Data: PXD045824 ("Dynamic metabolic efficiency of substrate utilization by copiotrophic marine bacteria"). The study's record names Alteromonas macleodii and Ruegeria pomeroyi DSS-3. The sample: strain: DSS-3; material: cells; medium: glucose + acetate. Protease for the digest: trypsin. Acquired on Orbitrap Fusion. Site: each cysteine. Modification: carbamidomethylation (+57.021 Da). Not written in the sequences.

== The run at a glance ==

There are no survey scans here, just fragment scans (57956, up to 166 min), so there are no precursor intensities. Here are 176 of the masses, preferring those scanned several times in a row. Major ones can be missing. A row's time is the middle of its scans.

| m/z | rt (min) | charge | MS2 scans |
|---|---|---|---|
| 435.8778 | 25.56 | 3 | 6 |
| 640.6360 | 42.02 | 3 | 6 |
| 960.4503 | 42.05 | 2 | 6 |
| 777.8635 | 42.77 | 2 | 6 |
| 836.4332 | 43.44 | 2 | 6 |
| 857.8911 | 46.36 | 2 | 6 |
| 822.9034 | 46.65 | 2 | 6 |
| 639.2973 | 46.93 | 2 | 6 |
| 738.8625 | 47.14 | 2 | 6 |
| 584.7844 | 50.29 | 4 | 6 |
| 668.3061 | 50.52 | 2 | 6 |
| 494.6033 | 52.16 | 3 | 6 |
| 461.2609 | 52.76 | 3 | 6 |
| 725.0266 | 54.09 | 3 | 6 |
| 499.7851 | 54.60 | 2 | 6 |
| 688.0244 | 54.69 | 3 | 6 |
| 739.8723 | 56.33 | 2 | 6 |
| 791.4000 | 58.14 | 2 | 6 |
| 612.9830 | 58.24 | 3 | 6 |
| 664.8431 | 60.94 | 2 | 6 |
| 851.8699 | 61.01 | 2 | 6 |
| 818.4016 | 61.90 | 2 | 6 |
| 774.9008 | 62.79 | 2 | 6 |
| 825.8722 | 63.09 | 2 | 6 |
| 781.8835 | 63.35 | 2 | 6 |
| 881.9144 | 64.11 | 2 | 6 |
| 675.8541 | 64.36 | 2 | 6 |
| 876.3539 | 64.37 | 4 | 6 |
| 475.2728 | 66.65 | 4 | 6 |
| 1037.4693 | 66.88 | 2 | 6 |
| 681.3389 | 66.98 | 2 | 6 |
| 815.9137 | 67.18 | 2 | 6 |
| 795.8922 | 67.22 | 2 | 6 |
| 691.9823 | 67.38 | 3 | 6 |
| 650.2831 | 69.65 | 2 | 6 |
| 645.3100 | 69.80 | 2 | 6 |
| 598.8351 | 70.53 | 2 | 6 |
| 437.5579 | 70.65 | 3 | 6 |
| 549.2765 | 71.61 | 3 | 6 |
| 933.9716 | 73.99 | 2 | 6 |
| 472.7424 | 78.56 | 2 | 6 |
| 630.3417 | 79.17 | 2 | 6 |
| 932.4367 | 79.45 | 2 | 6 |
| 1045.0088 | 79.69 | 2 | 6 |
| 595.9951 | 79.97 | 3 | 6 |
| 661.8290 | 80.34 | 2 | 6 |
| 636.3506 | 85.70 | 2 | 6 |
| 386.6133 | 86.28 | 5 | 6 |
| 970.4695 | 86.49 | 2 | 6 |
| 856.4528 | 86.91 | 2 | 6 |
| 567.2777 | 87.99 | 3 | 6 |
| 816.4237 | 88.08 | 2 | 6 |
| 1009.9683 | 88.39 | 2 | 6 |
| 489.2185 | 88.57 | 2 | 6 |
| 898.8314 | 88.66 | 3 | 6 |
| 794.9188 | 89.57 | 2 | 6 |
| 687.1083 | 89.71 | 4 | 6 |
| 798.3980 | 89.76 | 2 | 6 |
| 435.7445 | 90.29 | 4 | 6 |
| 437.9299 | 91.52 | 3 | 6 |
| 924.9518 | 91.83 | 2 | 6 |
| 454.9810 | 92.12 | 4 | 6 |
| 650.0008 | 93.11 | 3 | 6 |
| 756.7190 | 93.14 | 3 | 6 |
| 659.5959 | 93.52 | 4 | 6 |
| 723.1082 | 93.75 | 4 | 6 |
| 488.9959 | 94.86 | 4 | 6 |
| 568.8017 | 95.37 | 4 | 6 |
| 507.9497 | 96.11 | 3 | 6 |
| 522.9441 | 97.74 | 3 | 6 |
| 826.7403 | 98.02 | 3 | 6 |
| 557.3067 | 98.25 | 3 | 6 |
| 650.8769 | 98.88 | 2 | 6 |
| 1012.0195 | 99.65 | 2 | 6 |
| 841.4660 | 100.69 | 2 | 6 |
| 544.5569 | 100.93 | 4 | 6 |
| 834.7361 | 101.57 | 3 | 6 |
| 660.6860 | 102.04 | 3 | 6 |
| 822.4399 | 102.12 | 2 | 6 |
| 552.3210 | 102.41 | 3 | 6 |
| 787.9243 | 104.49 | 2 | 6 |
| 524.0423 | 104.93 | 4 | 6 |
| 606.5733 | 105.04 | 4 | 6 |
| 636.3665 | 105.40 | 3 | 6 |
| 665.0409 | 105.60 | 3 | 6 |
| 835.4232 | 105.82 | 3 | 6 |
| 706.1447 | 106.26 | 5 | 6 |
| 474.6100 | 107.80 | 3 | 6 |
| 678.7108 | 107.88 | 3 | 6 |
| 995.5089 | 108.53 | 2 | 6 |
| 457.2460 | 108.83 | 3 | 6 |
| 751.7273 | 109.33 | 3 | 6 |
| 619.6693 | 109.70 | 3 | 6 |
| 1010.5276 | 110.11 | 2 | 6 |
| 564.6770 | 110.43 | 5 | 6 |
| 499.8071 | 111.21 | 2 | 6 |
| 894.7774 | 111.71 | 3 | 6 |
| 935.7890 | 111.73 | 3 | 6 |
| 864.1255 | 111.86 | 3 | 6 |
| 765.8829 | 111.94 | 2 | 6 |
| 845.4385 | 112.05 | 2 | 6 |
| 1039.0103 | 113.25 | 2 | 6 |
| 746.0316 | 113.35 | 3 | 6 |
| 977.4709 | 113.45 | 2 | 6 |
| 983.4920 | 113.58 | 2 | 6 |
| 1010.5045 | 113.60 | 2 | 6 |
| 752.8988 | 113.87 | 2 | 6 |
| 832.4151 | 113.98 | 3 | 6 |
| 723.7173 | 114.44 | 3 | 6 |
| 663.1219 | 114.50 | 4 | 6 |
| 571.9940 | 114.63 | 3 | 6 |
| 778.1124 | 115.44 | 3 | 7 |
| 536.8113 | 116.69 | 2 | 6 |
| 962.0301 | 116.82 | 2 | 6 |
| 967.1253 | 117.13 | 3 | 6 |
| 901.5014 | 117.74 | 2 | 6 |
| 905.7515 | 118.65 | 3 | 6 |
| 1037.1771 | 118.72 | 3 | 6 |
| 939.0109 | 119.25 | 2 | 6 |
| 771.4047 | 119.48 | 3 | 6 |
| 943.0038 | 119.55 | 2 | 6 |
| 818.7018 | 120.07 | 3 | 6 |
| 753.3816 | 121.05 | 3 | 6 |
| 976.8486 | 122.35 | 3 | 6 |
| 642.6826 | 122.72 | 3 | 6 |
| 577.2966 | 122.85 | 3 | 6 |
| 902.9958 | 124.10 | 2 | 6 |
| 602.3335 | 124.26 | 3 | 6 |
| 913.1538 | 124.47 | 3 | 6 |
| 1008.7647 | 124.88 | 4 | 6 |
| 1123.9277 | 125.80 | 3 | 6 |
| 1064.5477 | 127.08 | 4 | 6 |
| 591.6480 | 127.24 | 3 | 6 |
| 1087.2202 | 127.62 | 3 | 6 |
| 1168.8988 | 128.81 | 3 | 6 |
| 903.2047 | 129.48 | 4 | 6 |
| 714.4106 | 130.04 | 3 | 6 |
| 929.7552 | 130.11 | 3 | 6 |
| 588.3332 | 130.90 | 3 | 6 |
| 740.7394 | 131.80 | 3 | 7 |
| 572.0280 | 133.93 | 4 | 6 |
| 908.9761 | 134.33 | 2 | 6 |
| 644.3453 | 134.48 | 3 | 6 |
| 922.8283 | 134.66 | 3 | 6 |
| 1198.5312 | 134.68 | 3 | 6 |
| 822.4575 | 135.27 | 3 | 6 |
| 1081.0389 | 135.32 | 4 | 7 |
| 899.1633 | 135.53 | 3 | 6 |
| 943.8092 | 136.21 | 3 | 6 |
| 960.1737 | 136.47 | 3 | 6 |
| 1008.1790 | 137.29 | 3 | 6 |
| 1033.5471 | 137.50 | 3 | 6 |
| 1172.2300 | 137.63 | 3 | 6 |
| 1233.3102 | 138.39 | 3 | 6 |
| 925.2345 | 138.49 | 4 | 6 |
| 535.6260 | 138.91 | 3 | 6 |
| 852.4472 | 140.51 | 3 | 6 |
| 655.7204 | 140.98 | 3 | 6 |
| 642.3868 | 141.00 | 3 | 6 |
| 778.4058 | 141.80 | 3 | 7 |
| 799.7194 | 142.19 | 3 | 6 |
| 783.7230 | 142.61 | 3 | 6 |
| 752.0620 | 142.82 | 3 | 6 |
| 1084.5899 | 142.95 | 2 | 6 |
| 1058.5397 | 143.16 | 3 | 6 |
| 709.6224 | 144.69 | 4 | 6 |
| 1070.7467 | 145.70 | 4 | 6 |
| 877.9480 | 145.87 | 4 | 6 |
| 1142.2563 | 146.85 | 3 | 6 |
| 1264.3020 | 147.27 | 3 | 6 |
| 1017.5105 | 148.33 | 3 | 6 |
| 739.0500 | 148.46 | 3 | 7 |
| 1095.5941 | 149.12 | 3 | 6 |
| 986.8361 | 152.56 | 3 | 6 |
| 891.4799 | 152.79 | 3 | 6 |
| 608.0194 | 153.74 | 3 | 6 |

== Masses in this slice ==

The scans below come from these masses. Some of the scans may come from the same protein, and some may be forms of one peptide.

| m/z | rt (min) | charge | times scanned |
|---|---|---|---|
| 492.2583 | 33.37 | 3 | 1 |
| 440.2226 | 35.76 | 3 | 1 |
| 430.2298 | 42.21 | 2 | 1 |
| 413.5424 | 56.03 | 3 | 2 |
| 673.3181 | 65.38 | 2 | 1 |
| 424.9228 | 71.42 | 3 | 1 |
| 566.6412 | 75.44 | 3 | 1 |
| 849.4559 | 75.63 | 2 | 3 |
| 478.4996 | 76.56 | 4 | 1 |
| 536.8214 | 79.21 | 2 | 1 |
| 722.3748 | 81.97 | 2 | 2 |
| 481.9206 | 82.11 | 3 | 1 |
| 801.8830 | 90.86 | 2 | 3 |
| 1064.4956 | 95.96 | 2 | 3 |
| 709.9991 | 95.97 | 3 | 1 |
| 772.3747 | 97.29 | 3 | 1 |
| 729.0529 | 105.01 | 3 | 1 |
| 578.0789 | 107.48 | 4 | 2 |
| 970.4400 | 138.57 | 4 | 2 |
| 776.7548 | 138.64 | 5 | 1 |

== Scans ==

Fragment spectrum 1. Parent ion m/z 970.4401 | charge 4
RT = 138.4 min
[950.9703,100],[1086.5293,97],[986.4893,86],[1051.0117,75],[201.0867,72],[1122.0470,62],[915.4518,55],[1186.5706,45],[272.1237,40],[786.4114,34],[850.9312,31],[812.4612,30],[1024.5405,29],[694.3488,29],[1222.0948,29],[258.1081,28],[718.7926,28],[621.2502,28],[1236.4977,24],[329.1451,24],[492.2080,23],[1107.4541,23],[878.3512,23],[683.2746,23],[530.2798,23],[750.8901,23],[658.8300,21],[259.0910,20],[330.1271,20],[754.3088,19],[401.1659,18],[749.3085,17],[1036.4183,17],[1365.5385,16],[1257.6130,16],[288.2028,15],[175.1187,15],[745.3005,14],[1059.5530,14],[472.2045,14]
Assignment: AGEAYEGAESAAEEAAEAAEAAEEALAAADELRGETQAR
Estimated probability: 0.99
Other contenders: none close
Protein: Chromosome partition protein Smc (smc, Q5LNH7)
Fragment ions: 175.1187 (y1+), 1059.5530 (y9+), 530.2798 (y9++), 658.8300 (y12++), 694.3488 (y13++), 750.8901 (y14++), 786.4114 (y15++), 850.9312 (y16++), 915.4518 (y17++), 950.9703 (y18++), 986.4893 (y19++), 1051.0117 (y20++), 1086.5293 (y21++), 1122.0470 (y22++), 1186.5706 (y23++), 1222.0948 (y24++), 1257.6130 (y25++), 258.1081 (b3+), 329.1451 (b4+), 492.2080 (b5+), 621.2502 (b6+), 749.3085 (b8+), 878.3512 (b9+), 1036.4183 (b11+), 1107.4541 (b12+), 1236.4977 (b13+), 1365.5385 (b14+), 201.0867 (int EA), 259.0910 (int EE), 272.1237 (int AAE), 330.1271 (int AEE), 401.1659 (int AAEE)

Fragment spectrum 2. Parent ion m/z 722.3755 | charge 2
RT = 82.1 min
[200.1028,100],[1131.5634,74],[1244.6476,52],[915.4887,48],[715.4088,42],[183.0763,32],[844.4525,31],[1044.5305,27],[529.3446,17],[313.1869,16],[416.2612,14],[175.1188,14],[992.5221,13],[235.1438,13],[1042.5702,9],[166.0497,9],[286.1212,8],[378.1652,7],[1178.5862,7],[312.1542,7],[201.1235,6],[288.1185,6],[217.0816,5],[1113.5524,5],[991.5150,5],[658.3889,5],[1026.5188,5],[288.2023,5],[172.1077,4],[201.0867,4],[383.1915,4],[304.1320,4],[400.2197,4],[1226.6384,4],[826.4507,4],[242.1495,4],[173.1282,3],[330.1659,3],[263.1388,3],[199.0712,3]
Assignment: AQLSEAEGELGAIR
Estimated probability: 0.99
Other contenders: none close
Protein: Chromosome partition protein Smc (smc, Q5LNH7)
Fragment ions: 175.1188 (y1+), 288.2023 (y2+), 416.2612 (y4+), 529.3446 (y5+), 658.3889 (y6+), 715.4088 (y7+), 844.4525 (y8+), 915.4887 (y9+), 1044.5305 (y10+), 1131.5634 (y11+), 1244.6476 (y12+), 200.1028 (b2+), 313.1869 (b3+), 400.2197 (b4+), 1026.5188 (y10-H2O+), 1113.5524 (y11-H2O+), 1226.6384 (y12-H2O+), 183.0763 (b2-NH3+), 383.1915 (b4-NH3+), 172.1077 (a2+), 173.1282 (int LS-CO), 199.0712 (int SE-H2O), 201.0867 (int EA), 201.1235 (int LS), 217.0816 (int SE), 242.1495 (int QL), 288.1185 (int SEA), 312.1542 (int LSE-H2O), 330.1659 (int LSE)

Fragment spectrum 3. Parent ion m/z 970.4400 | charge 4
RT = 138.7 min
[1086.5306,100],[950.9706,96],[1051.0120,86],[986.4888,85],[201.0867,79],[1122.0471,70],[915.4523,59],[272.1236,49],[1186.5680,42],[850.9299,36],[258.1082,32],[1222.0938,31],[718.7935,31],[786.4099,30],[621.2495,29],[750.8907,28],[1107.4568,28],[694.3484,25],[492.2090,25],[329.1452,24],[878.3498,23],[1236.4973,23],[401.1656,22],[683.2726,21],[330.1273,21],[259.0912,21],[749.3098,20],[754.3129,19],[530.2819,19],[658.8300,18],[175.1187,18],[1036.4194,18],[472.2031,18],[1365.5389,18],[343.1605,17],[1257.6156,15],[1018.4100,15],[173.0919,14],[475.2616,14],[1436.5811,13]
The same precursor as scan 1 and at about the same time. Shared peaks include that scan's y18++, y19++, y20++, y21++, y22++, y23++, y24++ and y25++.
Assignment: AGEAYEGAESAAEEAAEAAEAAEEALAAADELRGETQAR
Estimated probability: 0.99
Other contenders: none close
Protein: Chromosome partition protein Smc (smc, Q5LNH7)
Fragment ions: 175.1187 (y1+), 475.2616 (y4+), 530.2819 (y9++), 658.8300 (y12++), 694.3484 (y13++), 750.8907 (y14++), 786.4099 (y15++), 850.9299 (y16++), 915.4523 (y17++), 950.9706 (y18++), 986.4888 (y19++), 1051.0120 (y20++), 1086.5306 (y21++), 1122.0471 (y22++), 1186.5680 (y23++), 1222.0938 (y24++), 1257.6156 (y25++), 258.1082 (b3+), 329.1452 (b4+), 492.2090 (b5+), 621.2495 (b6+), 749.3098 (b8+), 878.3498 (b9+), 1036.4194 (b11+), 1107.4568 (b12+), 1236.4973 (b13+), 1365.5389 (b14+), 1436.5811 (b15+), 1018.4100 (b11-H2O+), 173.0919 (int EA-CO), 201.0867 (int EA), 259.0912 (int EE), 272.1236 (int AAE), 330.1273 (int AEE), 343.1605 (int AAEA), 401.1656 (int AAEE)

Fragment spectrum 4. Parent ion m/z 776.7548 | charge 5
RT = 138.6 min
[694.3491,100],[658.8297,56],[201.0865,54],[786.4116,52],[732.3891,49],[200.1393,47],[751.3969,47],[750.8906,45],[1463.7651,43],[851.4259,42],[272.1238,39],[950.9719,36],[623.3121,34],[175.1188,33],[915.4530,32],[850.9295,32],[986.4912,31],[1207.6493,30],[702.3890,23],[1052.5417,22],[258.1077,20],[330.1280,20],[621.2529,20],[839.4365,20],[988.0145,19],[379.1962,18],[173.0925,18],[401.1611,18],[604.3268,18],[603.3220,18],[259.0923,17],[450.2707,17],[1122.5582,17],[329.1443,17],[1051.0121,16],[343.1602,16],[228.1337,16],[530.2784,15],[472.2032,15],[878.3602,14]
Assignment: AGEAYEGAESAAEEAAEAAEAAEEALAAADELRGETQAR via the M+1 peak
Estimated probability: 0.90
Other contenders: none close
Protein: Chromosome partition protein Smc (smc, Q5LNH7)
Fragment ions: 175.1188 (y1+), 530.2784 (y9++), 623.3121 (y11++), 658.8297 (y12++), 694.3491 (y13++), 750.8906 (y14++), 786.4116 (y15++), 850.9295 (y16++), 915.4530 (y17++), 950.9719 (y18++), 986.4912 (y19++), 1051.0121 (y20++), 258.1077 (b3+), 329.1443 (b4+), 621.2529 (b6+), 878.3602 (b9+), 173.0925 (int EA-CO), 201.0865 (int EA), 259.0923 (int EE), 272.1238 (int AAE), 330.1280 (int AEE), 343.1602 (int AAEA), 751.3969 (y14++ isotope), 851.4259 (y16++ isotope)

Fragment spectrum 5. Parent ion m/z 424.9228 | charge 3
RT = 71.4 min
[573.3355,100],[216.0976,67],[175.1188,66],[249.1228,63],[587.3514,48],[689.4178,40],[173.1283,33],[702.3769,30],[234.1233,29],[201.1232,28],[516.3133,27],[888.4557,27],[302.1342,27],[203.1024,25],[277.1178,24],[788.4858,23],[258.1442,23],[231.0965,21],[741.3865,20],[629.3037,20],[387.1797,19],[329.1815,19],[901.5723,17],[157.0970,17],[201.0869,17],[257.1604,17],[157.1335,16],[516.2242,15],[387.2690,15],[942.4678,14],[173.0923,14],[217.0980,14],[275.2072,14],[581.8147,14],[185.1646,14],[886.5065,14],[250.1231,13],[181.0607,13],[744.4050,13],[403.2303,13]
Assignment: GVSQLVSVDLKK
Estimated probability: 0.90
Other contenders: none close
Protein: Chromosome partition protein Smc (smc, Q5LNH7)
Fragment ions: 275.2072 (y2+), 689.4178 (y6+), 788.4858 (y7+), 901.5723 (y8+), 157.0970 (b2+)

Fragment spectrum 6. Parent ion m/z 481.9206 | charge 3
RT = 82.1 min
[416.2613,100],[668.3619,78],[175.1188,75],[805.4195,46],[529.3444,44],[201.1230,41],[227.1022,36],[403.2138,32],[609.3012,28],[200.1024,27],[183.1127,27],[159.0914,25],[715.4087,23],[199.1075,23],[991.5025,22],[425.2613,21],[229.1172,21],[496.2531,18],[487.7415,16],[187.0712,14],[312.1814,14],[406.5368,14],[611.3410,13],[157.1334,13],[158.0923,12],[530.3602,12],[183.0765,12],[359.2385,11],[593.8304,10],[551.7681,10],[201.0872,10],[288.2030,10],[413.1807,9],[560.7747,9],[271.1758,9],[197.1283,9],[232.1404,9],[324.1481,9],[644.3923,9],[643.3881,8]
Same neutral mass as scan 2, in a different charge state and at about the same time. Recurring here: that scan's b2+, y1+, y2+, y4+, y5+ and y7+.
Assignment: AQLSEAEGELGAIR
Estimated probability: 0.99
Other contenders: none close
Protein: Chromosome partition protein Smc (smc, Q5LNH7)
Fragment ions: 175.1188 (y1+), 288.2030 (y2+), 359.2385 (y3+), 416.2613 (y4+), 529.3444 (y5+), 715.4087 (y7+), 200.1024 (b2+), 158.0923 (y1-NH3+), 271.1758 (y2-NH3+), 183.0765 (b2-NH3+)
Probably mixed in: IDPEWHGWLHR, charge 3, m/z 482.57; its peaks: 229.1172 (b2+), 425.2613 (y3+), 611.3410 (y4+), 668.3619 (y5+), 805.4195 (y6+), 991.5025 (y7+)

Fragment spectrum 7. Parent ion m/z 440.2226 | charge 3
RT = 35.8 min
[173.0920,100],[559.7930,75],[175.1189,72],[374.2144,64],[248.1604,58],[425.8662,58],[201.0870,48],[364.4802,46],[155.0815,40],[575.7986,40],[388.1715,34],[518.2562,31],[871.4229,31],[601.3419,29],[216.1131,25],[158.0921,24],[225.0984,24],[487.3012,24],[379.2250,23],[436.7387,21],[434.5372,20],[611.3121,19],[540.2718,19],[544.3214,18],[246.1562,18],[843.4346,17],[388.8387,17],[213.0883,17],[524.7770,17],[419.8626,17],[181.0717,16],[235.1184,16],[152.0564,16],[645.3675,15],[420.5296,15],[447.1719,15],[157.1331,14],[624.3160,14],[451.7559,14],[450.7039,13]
Assignment: AEAADRLASGETK
Estimated probability: 0.90
Other contenders: none close
Protein: Chromosome partition protein Smc (smc, Q5LNH7)
Fragment ions: 248.1604 (y2+), 559.7930 (y11++), 624.3160 (y12++), 201.0870 (b2+), 173.0920 (a2+)

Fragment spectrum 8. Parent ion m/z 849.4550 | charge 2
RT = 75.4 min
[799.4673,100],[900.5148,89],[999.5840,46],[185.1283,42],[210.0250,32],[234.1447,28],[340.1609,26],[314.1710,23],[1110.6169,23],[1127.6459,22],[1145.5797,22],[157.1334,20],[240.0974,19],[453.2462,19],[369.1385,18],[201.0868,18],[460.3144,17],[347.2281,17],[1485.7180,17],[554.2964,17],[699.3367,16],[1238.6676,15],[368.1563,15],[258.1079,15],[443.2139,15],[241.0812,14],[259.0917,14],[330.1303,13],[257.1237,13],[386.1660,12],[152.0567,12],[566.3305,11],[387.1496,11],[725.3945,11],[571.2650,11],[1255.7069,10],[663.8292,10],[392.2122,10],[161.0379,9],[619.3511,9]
Assignment: IAEEQQVTPNQLLSK
Estimated probability: 0.99
Other contenders: none close
Protein: Chromosome partition protein Smc (smc, Q5LNH7)
Fragment ions: 234.1447 (y2+), 347.2281 (y3+), 460.3144 (y4+), 799.4673 (y7+), 900.5148 (y8+), 999.5840 (y9+), 1127.6459 (y10+), 1255.7069 (y11+), 185.1283 (b2+), 314.1710 (b3+), 443.2139 (b4+), 699.3367 (b6+), 1110.6169 (y10-NH3+), 1238.6676 (y11-NH3+), 619.3511 (y11-H2O++), 157.1334 (a2+), 201.0868 (int AE), 240.0974 (int EQ-H2O), 241.0812 (int EE-H2O), 257.1237 (int QQ), 258.1079 (int EQ), 259.0917 (int EE), 330.1303 (int AEE), 340.1609 (int PNQ), 368.1563 (int EQQ-H2O), 369.1385 (int EEQ-H2O), 386.1660 (int EQQ), 387.1496 (int EEQ), 453.2462 (int PNQL), 566.3305 (int PNQLL)

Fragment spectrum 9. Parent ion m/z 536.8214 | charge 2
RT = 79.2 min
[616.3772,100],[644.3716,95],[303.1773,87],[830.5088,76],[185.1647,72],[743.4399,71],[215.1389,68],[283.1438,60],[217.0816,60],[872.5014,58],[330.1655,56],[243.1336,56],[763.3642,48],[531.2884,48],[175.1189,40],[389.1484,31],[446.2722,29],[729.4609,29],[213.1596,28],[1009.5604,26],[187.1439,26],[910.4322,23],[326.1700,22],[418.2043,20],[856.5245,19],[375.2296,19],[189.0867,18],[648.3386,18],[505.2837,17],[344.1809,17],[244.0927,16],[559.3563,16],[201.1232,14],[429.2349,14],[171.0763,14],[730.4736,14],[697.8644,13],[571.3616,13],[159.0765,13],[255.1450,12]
Assignment: LETLGLAVTR
Estimated probability: 0.99
Other contenders: none close
Protein: Chromosome partition protein Smc (smc, Q5LNH7)
Fragment ions: 175.1189 (y1+), 446.2722 (y4+), 559.3563 (y5+), 616.3772 (y6+), 729.4609 (y7+), 830.5088 (y8+), 243.1336 (b2+), 344.1809 (b3+), 326.1700 (b3-H2O+), 215.1389 (a2+)
Probably mixed in: TDIVILDGAR, charge 2, m/z 536.80; its peaks: 217.0816 (b2+), 303.1773 (y3+), 330.1655 (b3+), 418.2043 (y4+), 429.2349 (b4+), 531.2884 (y5+), 644.3716 (y6+), 743.4399 (y7+), 856.5245 (y8+)

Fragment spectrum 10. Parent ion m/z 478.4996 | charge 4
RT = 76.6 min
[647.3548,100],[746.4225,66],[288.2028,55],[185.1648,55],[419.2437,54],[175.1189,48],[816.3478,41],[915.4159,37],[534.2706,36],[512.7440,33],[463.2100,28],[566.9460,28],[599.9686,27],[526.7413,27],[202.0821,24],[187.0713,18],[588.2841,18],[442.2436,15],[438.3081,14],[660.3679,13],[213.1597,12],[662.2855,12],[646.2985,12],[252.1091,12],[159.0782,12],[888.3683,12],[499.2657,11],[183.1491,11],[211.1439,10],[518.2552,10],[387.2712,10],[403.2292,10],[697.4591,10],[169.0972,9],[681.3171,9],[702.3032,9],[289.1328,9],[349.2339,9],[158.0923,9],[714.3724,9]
Assignment: LVERDTAEGGHVLDLMR
Estimated probability: 0.99
Other contenders: none close
Protein: Chromosome partition protein Smc (smc, Q5LNH7)
Fragment ions: 175.1189 (y1+), 419.2437 (y3+), 534.2706 (y4+), 647.3548 (y5+), 746.4225 (y6+), 442.2436 (y7++), 499.2657 (y9++), 566.9460 (y15+++), 599.9686 (y16+++), 213.1597 (b2+), 714.3724 (b6+), 158.0923 (y1-NH3+), 289.1328 (y2-NH3+), 185.1648 (a2+), 159.0782 (int EG-CO), 187.0713 (int EG), 252.1091 (int GGH)

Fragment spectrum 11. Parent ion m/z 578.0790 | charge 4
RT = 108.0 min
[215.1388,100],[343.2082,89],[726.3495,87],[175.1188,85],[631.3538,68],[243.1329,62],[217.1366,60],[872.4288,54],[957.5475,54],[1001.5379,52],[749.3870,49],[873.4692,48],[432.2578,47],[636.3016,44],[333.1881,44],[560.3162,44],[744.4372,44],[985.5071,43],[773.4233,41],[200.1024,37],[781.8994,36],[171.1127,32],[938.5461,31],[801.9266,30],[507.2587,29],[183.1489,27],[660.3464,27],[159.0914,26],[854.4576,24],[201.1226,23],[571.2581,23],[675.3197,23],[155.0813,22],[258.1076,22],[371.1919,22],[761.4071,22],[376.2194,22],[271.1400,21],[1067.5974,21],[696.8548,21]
Assignment: LEQLNRLEALKQELAQVSAR
Estimated probability: 0.99
Other contenders: none close
Protein: Chromosome partition protein Smc (smc, Q5LNH7)
Fragment ions: 175.1188 (y1+), 333.1881 (y3+), 432.2578 (y4+), 560.3162 (y5+), 631.3538 (y6+), 744.4372 (y7+), 873.4692 (y8+), 1001.5379 (y9+), 243.1329 (b2+), 371.1919 (b3+), 1067.5974 (b9+), 215.1388 (a2+)
Probably mixed in: MGLDRDIALLEMTGAK, charge 3, m/z 578.64; its peaks: 376.2194 (y4+), 507.2587 (y5+), 636.3016 (y6+), 749.3870 (y7+), 872.4288 (b8+), 985.5071 (b9+)

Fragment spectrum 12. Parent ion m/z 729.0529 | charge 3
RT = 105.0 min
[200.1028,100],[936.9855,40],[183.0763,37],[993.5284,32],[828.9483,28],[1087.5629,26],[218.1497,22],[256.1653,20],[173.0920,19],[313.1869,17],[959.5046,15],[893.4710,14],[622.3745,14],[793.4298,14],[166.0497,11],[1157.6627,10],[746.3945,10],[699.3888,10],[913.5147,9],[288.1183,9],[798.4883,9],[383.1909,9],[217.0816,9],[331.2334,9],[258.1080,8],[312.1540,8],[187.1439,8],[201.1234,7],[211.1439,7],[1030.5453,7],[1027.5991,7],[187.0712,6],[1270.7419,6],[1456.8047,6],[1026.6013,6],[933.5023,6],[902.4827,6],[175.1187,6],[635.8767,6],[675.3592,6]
Against scan 6, this peptide measures about 741.40 Da heavier. Recurring here: that scan's b2+. Shifted by that mass: that scan's y4+ to 1157.6627 (y12+ here), y5+ to 1270.7419 (y13+ here), y7+ to 1456.8047 (y15+ here).
Assignment: AQLSEAEGELGAIRAETGALAK
Estimated probability: 0.90
Other contenders: none close
Protein: Chromosome partition protein Smc (smc, Q5LNH7)
Fragment ions: 218.1497 (y2+), 331.2334 (y3+), 1157.6627 (y12+), 1270.7419 (y13+), 635.8767 (y13++), 1456.8047 (y15+), 793.4298 (y16++), 828.9483 (y17++), 893.4710 (y18++), 936.9855 (y19++), 993.5284 (y20++), 200.1028 (b2+), 313.1869 (b3+), 201.1234 (y2-NH3+), 183.0763 (b2-NH3+), 383.1909 (b4-NH3+), 187.0712 (int EG), 217.0816 (int SE), 256.1653 (int ALA), 258.1080 (int AEG), 288.1183 (int SEA)

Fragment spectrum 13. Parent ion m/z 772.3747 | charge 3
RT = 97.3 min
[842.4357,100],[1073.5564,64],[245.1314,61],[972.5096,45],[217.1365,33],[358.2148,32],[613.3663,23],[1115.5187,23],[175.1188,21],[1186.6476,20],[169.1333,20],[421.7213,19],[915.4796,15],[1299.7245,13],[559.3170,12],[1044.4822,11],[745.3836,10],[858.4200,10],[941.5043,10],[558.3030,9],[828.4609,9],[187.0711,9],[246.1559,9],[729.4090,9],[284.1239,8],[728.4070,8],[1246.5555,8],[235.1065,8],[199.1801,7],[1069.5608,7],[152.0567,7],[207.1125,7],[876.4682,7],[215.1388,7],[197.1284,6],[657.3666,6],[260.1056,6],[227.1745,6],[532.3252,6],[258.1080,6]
Assignment: KAASEEELGEAMQVPGEIAEAR
Estimated probability: 0.99
Other contenders: none close
Protein: Chromosome partition protein Smc (smc, Q5LNH7)
Fragment ions: 175.1188 (y1+), 246.1559 (y2+), 559.3170 (y5+), 745.3836 (y7+), 842.4357 (y8+), 421.7213 (y8++), 941.5043 (y9+), 1069.5608 (y10+), 858.4200 (b8+), 1044.4822 (b10+), 1115.5187 (b11+), 1246.5555 (b12+), 258.1080 (int GEA), 284.1239 (int PGE)

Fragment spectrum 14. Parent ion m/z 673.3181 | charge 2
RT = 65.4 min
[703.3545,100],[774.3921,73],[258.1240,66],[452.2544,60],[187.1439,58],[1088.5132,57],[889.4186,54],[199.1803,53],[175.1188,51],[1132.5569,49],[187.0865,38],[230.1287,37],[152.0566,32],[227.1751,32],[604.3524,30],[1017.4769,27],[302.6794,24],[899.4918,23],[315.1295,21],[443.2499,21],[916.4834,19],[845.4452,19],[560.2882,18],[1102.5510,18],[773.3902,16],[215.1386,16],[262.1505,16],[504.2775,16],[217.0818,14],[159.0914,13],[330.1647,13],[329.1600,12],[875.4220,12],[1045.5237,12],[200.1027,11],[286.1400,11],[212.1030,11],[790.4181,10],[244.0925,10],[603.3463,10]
Assignment: AWAQDAPSAAAMR
Estimated probability: 0.99
Other contenders: none close
Protein: Chromosome partition protein Smc (smc, Q5LNH7)
Fragment ions: 175.1188 (y1+), 703.3545 (y7+), 774.3921 (y8+), 889.4186 (y9+), 1017.4769 (y10+), 1088.5132 (y11+), 258.1240 (b2+), 329.1600 (b3+), 230.1287 (a2+), 200.1027 (int AQ), 244.0925 (int QD), 315.1295 (int AQD), 159.0914 (imm. W)
Probably mixed in: TLSEANQVLESR, charge 2, m/z 673.85; its peaks: 215.1386 (b2+), 262.1505 (y2+), 504.2775 (y4+), 603.3463 (y5+), 845.4452 (y7+), 916.4834 (y8+), 1045.5237 (y9+), 1132.5569 (y10+)

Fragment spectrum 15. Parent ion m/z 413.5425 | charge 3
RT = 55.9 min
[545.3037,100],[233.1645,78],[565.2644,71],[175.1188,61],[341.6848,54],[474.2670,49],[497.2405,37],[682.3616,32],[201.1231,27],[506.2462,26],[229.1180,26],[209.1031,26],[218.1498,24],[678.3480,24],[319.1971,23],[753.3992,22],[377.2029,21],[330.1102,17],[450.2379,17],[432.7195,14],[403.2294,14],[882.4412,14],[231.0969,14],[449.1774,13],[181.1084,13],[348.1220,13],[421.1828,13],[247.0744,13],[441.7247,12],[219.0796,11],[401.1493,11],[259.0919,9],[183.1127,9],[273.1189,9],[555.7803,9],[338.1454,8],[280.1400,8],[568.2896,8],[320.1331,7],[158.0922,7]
Assignment: GAVEEAHAALDR
Estimated probability: 0.99
Other contenders: none close
Protein: Chromosome partition protein Smc (smc, Q5LNH7)
Fragment ions: 175.1188 (y1+), 403.2294 (y3+), 474.2670 (y4+), 545.3037 (y5+), 682.3616 (y6+), 341.6848 (y6++), 753.3992 (y7+), 377.2029 (y7++), 882.4412 (y8+), 441.7247 (y8++), 506.2462 (y9++), 555.7803 (y10++), 158.0922 (y1-NH3+), 273.1189 (y2-NH3+), 432.7195 (y8-H2O++), 497.2405 (y9-H2O++), 181.1084 (int AH-CO), 201.1231 (int VE-CO), 209.1031 (int AH), 229.1180 (int VE), 231.0969 (int EE-CO), 259.0919 (int EE), 280.1400 (int AHA), 320.1331 (int EAH-H2O), 338.1454 (int EAH)
Probably mixed in: FIDMTAK, charge 2, m/z 413.21; its peaks: 218.1498 (y2+), 319.1971 (y3+), 450.2379 (y4+), 565.2644 (y5+), 678.3480 (y6+)

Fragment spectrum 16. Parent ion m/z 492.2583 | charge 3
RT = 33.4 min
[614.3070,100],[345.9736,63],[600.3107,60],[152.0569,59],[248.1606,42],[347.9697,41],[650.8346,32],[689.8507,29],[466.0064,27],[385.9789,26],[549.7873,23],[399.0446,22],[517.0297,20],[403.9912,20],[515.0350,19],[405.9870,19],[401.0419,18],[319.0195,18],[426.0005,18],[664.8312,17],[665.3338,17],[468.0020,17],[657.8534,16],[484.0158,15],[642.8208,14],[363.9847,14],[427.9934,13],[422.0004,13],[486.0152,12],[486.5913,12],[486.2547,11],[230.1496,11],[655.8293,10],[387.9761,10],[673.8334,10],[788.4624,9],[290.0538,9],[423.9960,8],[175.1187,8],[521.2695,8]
Assignment: RAEAADRLASGETK
Estimated probability: 0.90
Other contenders: none close
Protein: Chromosome partition protein Smc (smc, Q5LNH7)
Fragment ions: 248.1606 (y2+), 549.7873 (b11++), 614.3070 (b12++), 664.8312 (b13++), 230.1496 (y2-H2O+), 650.8346 (y13-H2O++), 655.8293 (b13-H2O++), 486.2547 (p-H2O+++), 486.5913 (p-H2O+++ isotope), 665.3338 (b13++ isotope)

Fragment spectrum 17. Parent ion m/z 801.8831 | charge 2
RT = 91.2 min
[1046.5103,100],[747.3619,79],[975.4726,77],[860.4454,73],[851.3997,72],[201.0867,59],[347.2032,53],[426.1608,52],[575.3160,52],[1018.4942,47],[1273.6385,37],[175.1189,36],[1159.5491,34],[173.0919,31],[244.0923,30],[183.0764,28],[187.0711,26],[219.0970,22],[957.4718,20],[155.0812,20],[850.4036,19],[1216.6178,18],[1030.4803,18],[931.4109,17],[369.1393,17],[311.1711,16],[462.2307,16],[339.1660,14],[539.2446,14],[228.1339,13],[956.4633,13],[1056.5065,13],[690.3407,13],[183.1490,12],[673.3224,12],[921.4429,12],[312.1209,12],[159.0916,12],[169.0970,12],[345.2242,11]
Assignment: EAEGGLADLGDLDTAR
Estimated probability: 0.99
Other contenders: none close
Protein: Chromosome partition protein Smc (smc, Q5LNH7)
Fragment ions: 175.1189 (y1+), 347.2032 (y3+), 462.2307 (y4+), 575.3160 (y5+), 690.3407 (y6+), 747.3619 (y7+), 860.4454 (y8+), 975.4726 (y9+), 1046.5103 (y10+), 1216.6178 (y12+), 1273.6385 (y13+), 201.0867 (b2+), 183.0764 (b2-H2O+), 312.1209 (b3-H2O+), 369.1393 (b4-H2O+), 426.1608 (b5-H2O+), 539.2446 (b6-H2O+), 173.0919 (a2+), 187.0711 (int EG), 228.1339 (int GGL), 244.0923 (int EGG)

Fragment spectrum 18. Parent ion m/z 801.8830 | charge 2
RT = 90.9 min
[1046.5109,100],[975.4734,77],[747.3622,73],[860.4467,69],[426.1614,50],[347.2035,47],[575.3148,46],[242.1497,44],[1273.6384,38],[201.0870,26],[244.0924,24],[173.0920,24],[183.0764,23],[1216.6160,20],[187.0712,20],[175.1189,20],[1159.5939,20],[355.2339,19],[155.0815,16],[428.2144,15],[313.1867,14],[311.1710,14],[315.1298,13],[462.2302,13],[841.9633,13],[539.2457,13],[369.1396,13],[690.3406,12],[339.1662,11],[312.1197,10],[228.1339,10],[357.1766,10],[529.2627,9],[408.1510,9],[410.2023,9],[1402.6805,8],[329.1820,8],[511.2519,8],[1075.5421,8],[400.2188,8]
The same precursor as scan 17 and at about the same time. Shared peaks include scan 17's y5+, y6+, y7+, y8+, y9+, y10+, y12+ and y13+.
Assignment: EAEGGLADLGDLDTAR
Estimated probability: 0.99
Other contenders: none close
Protein: Chromosome partition protein Smc (smc, Q5LNH7)
Fragment ions: 175.1189 (y1+), 347.2035 (y3+), 462.2302 (y4+), 575.3148 (y5+), 690.3406 (y6+), 747.3622 (y7+), 860.4467 (y8+), 975.4734 (y9+), 1046.5109 (y10+), 1159.5939 (y11+), 1216.6160 (y12+), 1273.6384 (y13+), 1402.6805 (y14+), 201.0870 (b2+), 183.0764 (b2-H2O+), 312.1197 (b3-H2O+), 369.1396 (b4-H2O+), 426.1614 (b5-H2O+), 539.2457 (b6-H2O+), 173.0920 (a2+), 187.0712 (int EG), 228.1339 (int GGL), 242.1497 (int GLA), 244.0924 (int EGG), 315.1298 (int AEGG), 357.1766 (int EGGL)

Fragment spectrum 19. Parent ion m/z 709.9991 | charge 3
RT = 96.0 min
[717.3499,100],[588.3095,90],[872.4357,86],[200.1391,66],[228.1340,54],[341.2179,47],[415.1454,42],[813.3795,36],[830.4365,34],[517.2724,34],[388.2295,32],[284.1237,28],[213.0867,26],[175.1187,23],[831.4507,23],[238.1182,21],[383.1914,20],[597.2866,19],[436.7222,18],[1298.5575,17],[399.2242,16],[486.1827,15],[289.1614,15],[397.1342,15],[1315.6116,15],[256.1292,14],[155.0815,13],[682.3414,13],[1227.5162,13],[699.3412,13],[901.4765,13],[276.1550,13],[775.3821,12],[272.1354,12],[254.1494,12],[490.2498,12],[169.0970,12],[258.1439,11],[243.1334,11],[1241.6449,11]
Assignment: LGVEPDAMPDSDALEAEVNR
Estimated probability: 0.99
Other contenders: none close
Protein: Chromosome partition protein Smc (smc, Q5LNH7)
Fragment ions: 175.1187 (y1+), 289.1614 (y2+), 388.2295 (y3+), 517.2724 (y4+), 588.3095 (y5+), 717.3499 (y6+), 830.4365 (y7+), 901.4765 (y8+), 1315.6116 (y12+), 399.2242 (b4+), 682.3414 (b7+), 813.3795 (b8+), 1227.5162 (b12+), 1298.5575 (b13+), 272.1354 (y2-NH3+), 699.3412 (y6-H2O+), 213.0867 (int PD), 243.1334 (int LE), 284.1237 (int PDA), 383.1914 (int GVEP), 415.1454 (int PDSD), 486.1827 (int PDSDA)
Probably mixed in: NIIIASGSEPASLPGVEVDEK, charge 3, m/z 709.04; its peaks: 228.1340 (b2+), 276.1550 (y2+), 341.2179 (b3+), 490.2498 (y4+), 775.3821 (y7+), 872.4357 (y8+)

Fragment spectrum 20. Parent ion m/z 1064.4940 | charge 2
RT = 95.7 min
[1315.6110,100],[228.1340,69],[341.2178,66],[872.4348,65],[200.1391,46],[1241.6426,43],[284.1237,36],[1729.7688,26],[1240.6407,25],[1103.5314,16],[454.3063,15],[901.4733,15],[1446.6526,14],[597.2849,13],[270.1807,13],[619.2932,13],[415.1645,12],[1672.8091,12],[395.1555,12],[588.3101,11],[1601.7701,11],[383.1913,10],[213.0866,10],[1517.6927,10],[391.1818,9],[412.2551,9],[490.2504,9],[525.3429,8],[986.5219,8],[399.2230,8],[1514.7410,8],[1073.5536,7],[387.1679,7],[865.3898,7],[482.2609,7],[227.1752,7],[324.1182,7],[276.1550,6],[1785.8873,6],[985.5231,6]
The same neutral mass as scan 19, at another charge and at about the same time. Shared peaks include scan 19's b4+, y5+, y8+ and y12+.
Assignment: LGVEPDAMPDSDALEAEVNR
Estimated probability: 0.90
Other contenders: none close
Protein: Chromosome partition protein Smc (smc, Q5LNH7)
Fragment ions: 588.3101 (y5+), 901.4733 (y8+), 1103.5314 (y10+), 1315.6110 (y12+), 1446.6526 (y13+), 1517.6927 (y14+), 1729.7688 (y16+), 865.3898 (y16++), 270.1807 (b3+), 399.2230 (b4+), 284.1237 (int PDA), 383.1913 (int GVEP), 415.1645 (int PDAM)
Probably mixed in: NIIIASGSEPASLPGVEVDEK, charge 2, m/z 1063.05; its peaks: 228.1340 (b2+), 276.1550 (y2+), 341.2178 (b3+), 391.1818 (y3+), 490.2504 (y4+), 525.3429 (b5+), 619.2932 (y5+), 872.4348 (y8+), 985.5231 (y9+), 1240.6407 (y12+)

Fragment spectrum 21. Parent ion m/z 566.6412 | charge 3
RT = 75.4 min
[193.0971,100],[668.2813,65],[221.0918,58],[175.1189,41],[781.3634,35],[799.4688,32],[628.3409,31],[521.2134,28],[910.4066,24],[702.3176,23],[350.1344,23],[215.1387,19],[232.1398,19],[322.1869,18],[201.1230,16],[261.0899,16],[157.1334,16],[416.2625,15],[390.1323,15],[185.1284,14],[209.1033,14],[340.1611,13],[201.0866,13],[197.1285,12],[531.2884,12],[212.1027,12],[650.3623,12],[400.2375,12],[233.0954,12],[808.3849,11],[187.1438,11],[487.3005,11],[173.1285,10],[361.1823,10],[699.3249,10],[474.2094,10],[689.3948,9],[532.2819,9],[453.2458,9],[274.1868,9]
The same neutral mass as scan 8, in a different charge state and at about the same time. Shared peaks include that scan's b2+, b6+ and y7+.
Assignment: IAEEQQVTPNQLLSK
Estimated probability: 0.60
Other contenders: none close
Protein: Chromosome partition protein Smc (smc, Q5LNH7), if the peptide is right
Fragment ions: 799.4688 (y7+), 400.2375 (y7++), 185.1284 (b2+), 699.3249 (b6+), 781.3634 (b7-NH3+), 157.1334 (a2+)

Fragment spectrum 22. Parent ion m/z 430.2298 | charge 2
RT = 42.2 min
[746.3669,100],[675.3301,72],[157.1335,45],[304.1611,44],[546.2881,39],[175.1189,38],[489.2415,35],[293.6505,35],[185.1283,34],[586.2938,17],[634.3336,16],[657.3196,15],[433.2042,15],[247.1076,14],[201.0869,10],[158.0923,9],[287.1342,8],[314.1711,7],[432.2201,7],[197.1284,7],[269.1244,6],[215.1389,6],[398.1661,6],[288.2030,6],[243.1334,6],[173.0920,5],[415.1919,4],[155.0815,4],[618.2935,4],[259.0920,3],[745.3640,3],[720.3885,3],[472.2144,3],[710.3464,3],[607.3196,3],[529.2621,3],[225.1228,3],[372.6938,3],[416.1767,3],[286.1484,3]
Assignment: IAELEER
Estimated probability: 0.99
Other contenders: none close
Protein: Chromosome partition protein Smc (smc, Q5LNH7)
Fragment ions: 175.1189 (y1+), 304.1611 (y2+), 433.2042 (y3+), 546.2881 (y4+), 675.3301 (y5+), 746.3669 (y6+), 185.1283 (b2+), 314.1711 (b3+), 158.0923 (y1-NH3+), 286.1484 (y2-H2O+), 287.1342 (y2-NH3+), 415.1919 (y3-H2O+), 416.1767 (y3-NH3+), 529.2621 (y4-NH3+), 657.3196 (y5-H2O+), 157.1335 (a2+), 173.0920 (int AE-CO), 201.0869 (int AE), 215.1389 (int EL-CO), 225.1228 (int EL-H2O), 243.1334 (int EL), 259.0920 (int EE)

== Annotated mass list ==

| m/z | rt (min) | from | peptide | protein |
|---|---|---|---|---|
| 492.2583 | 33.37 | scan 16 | RAEAADRLASGETK | smc |
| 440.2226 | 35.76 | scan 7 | AEAADRLASGETK | smc |
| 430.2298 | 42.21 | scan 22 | IAELEER | smc |
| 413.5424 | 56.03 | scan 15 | GAVEEAHAALDR | smc |
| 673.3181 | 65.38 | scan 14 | AWAQDAPSAAAMR | smc |
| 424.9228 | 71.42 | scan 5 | GVSQLVSVDLKK | smc |
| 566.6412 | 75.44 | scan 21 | IAEEQQVTPNQLLSK (uncertain) | smc, if the peptide is right |
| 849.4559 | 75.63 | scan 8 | IAEEQQVTPNQLLSK | smc |
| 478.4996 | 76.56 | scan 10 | LVERDTAEGGHVLDLMR | smc |
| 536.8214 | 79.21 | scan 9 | LETLGLAVTR | smc |
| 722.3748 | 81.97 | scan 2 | AQLSEAEGELGAIR | smc |
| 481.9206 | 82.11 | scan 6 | AQLSEAEGELGAIR | smc |
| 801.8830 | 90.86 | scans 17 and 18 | EAEGGLADLGDLDTAR | smc |
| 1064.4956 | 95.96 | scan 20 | LGVEPDAMPDSDALEAEVNR | smc |
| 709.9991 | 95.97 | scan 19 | LGVEPDAMPDSDALEAEVNR | smc |
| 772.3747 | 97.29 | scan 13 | KAASEEELGEAMQVPGEIAEAR | smc |
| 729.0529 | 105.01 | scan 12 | AQLSEAEGELGAIRAETGALAK | smc |
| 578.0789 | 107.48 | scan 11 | LEQLNRLEALKQELAQVSAR | smc |
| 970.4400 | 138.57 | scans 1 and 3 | AGEAYEGAESAAEEAAEAAEAAEEALAAADELRGETQAR | smc |
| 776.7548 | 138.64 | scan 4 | AGEAYEGAESAAEEAAEAAEAAEEALAAADELRGETQAR via the M+1 peak | smc |

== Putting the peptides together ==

- Scans 1, 2, 3, 4, 5, 6, 7, 8, 9, 10, 11, 12, 13, 14, 15, 16, 17, 18, 19, 20 and 22: 16 peptides of Chromosome partition protein Smc (smc, Q5LNH7). These scans cover residues 424-474, 480-518, 620-652, 709-718, 732-747, 806-834, 848-861, 904-938 and 1134-1145 of its 1151 residues. Scan 21 may belong here too.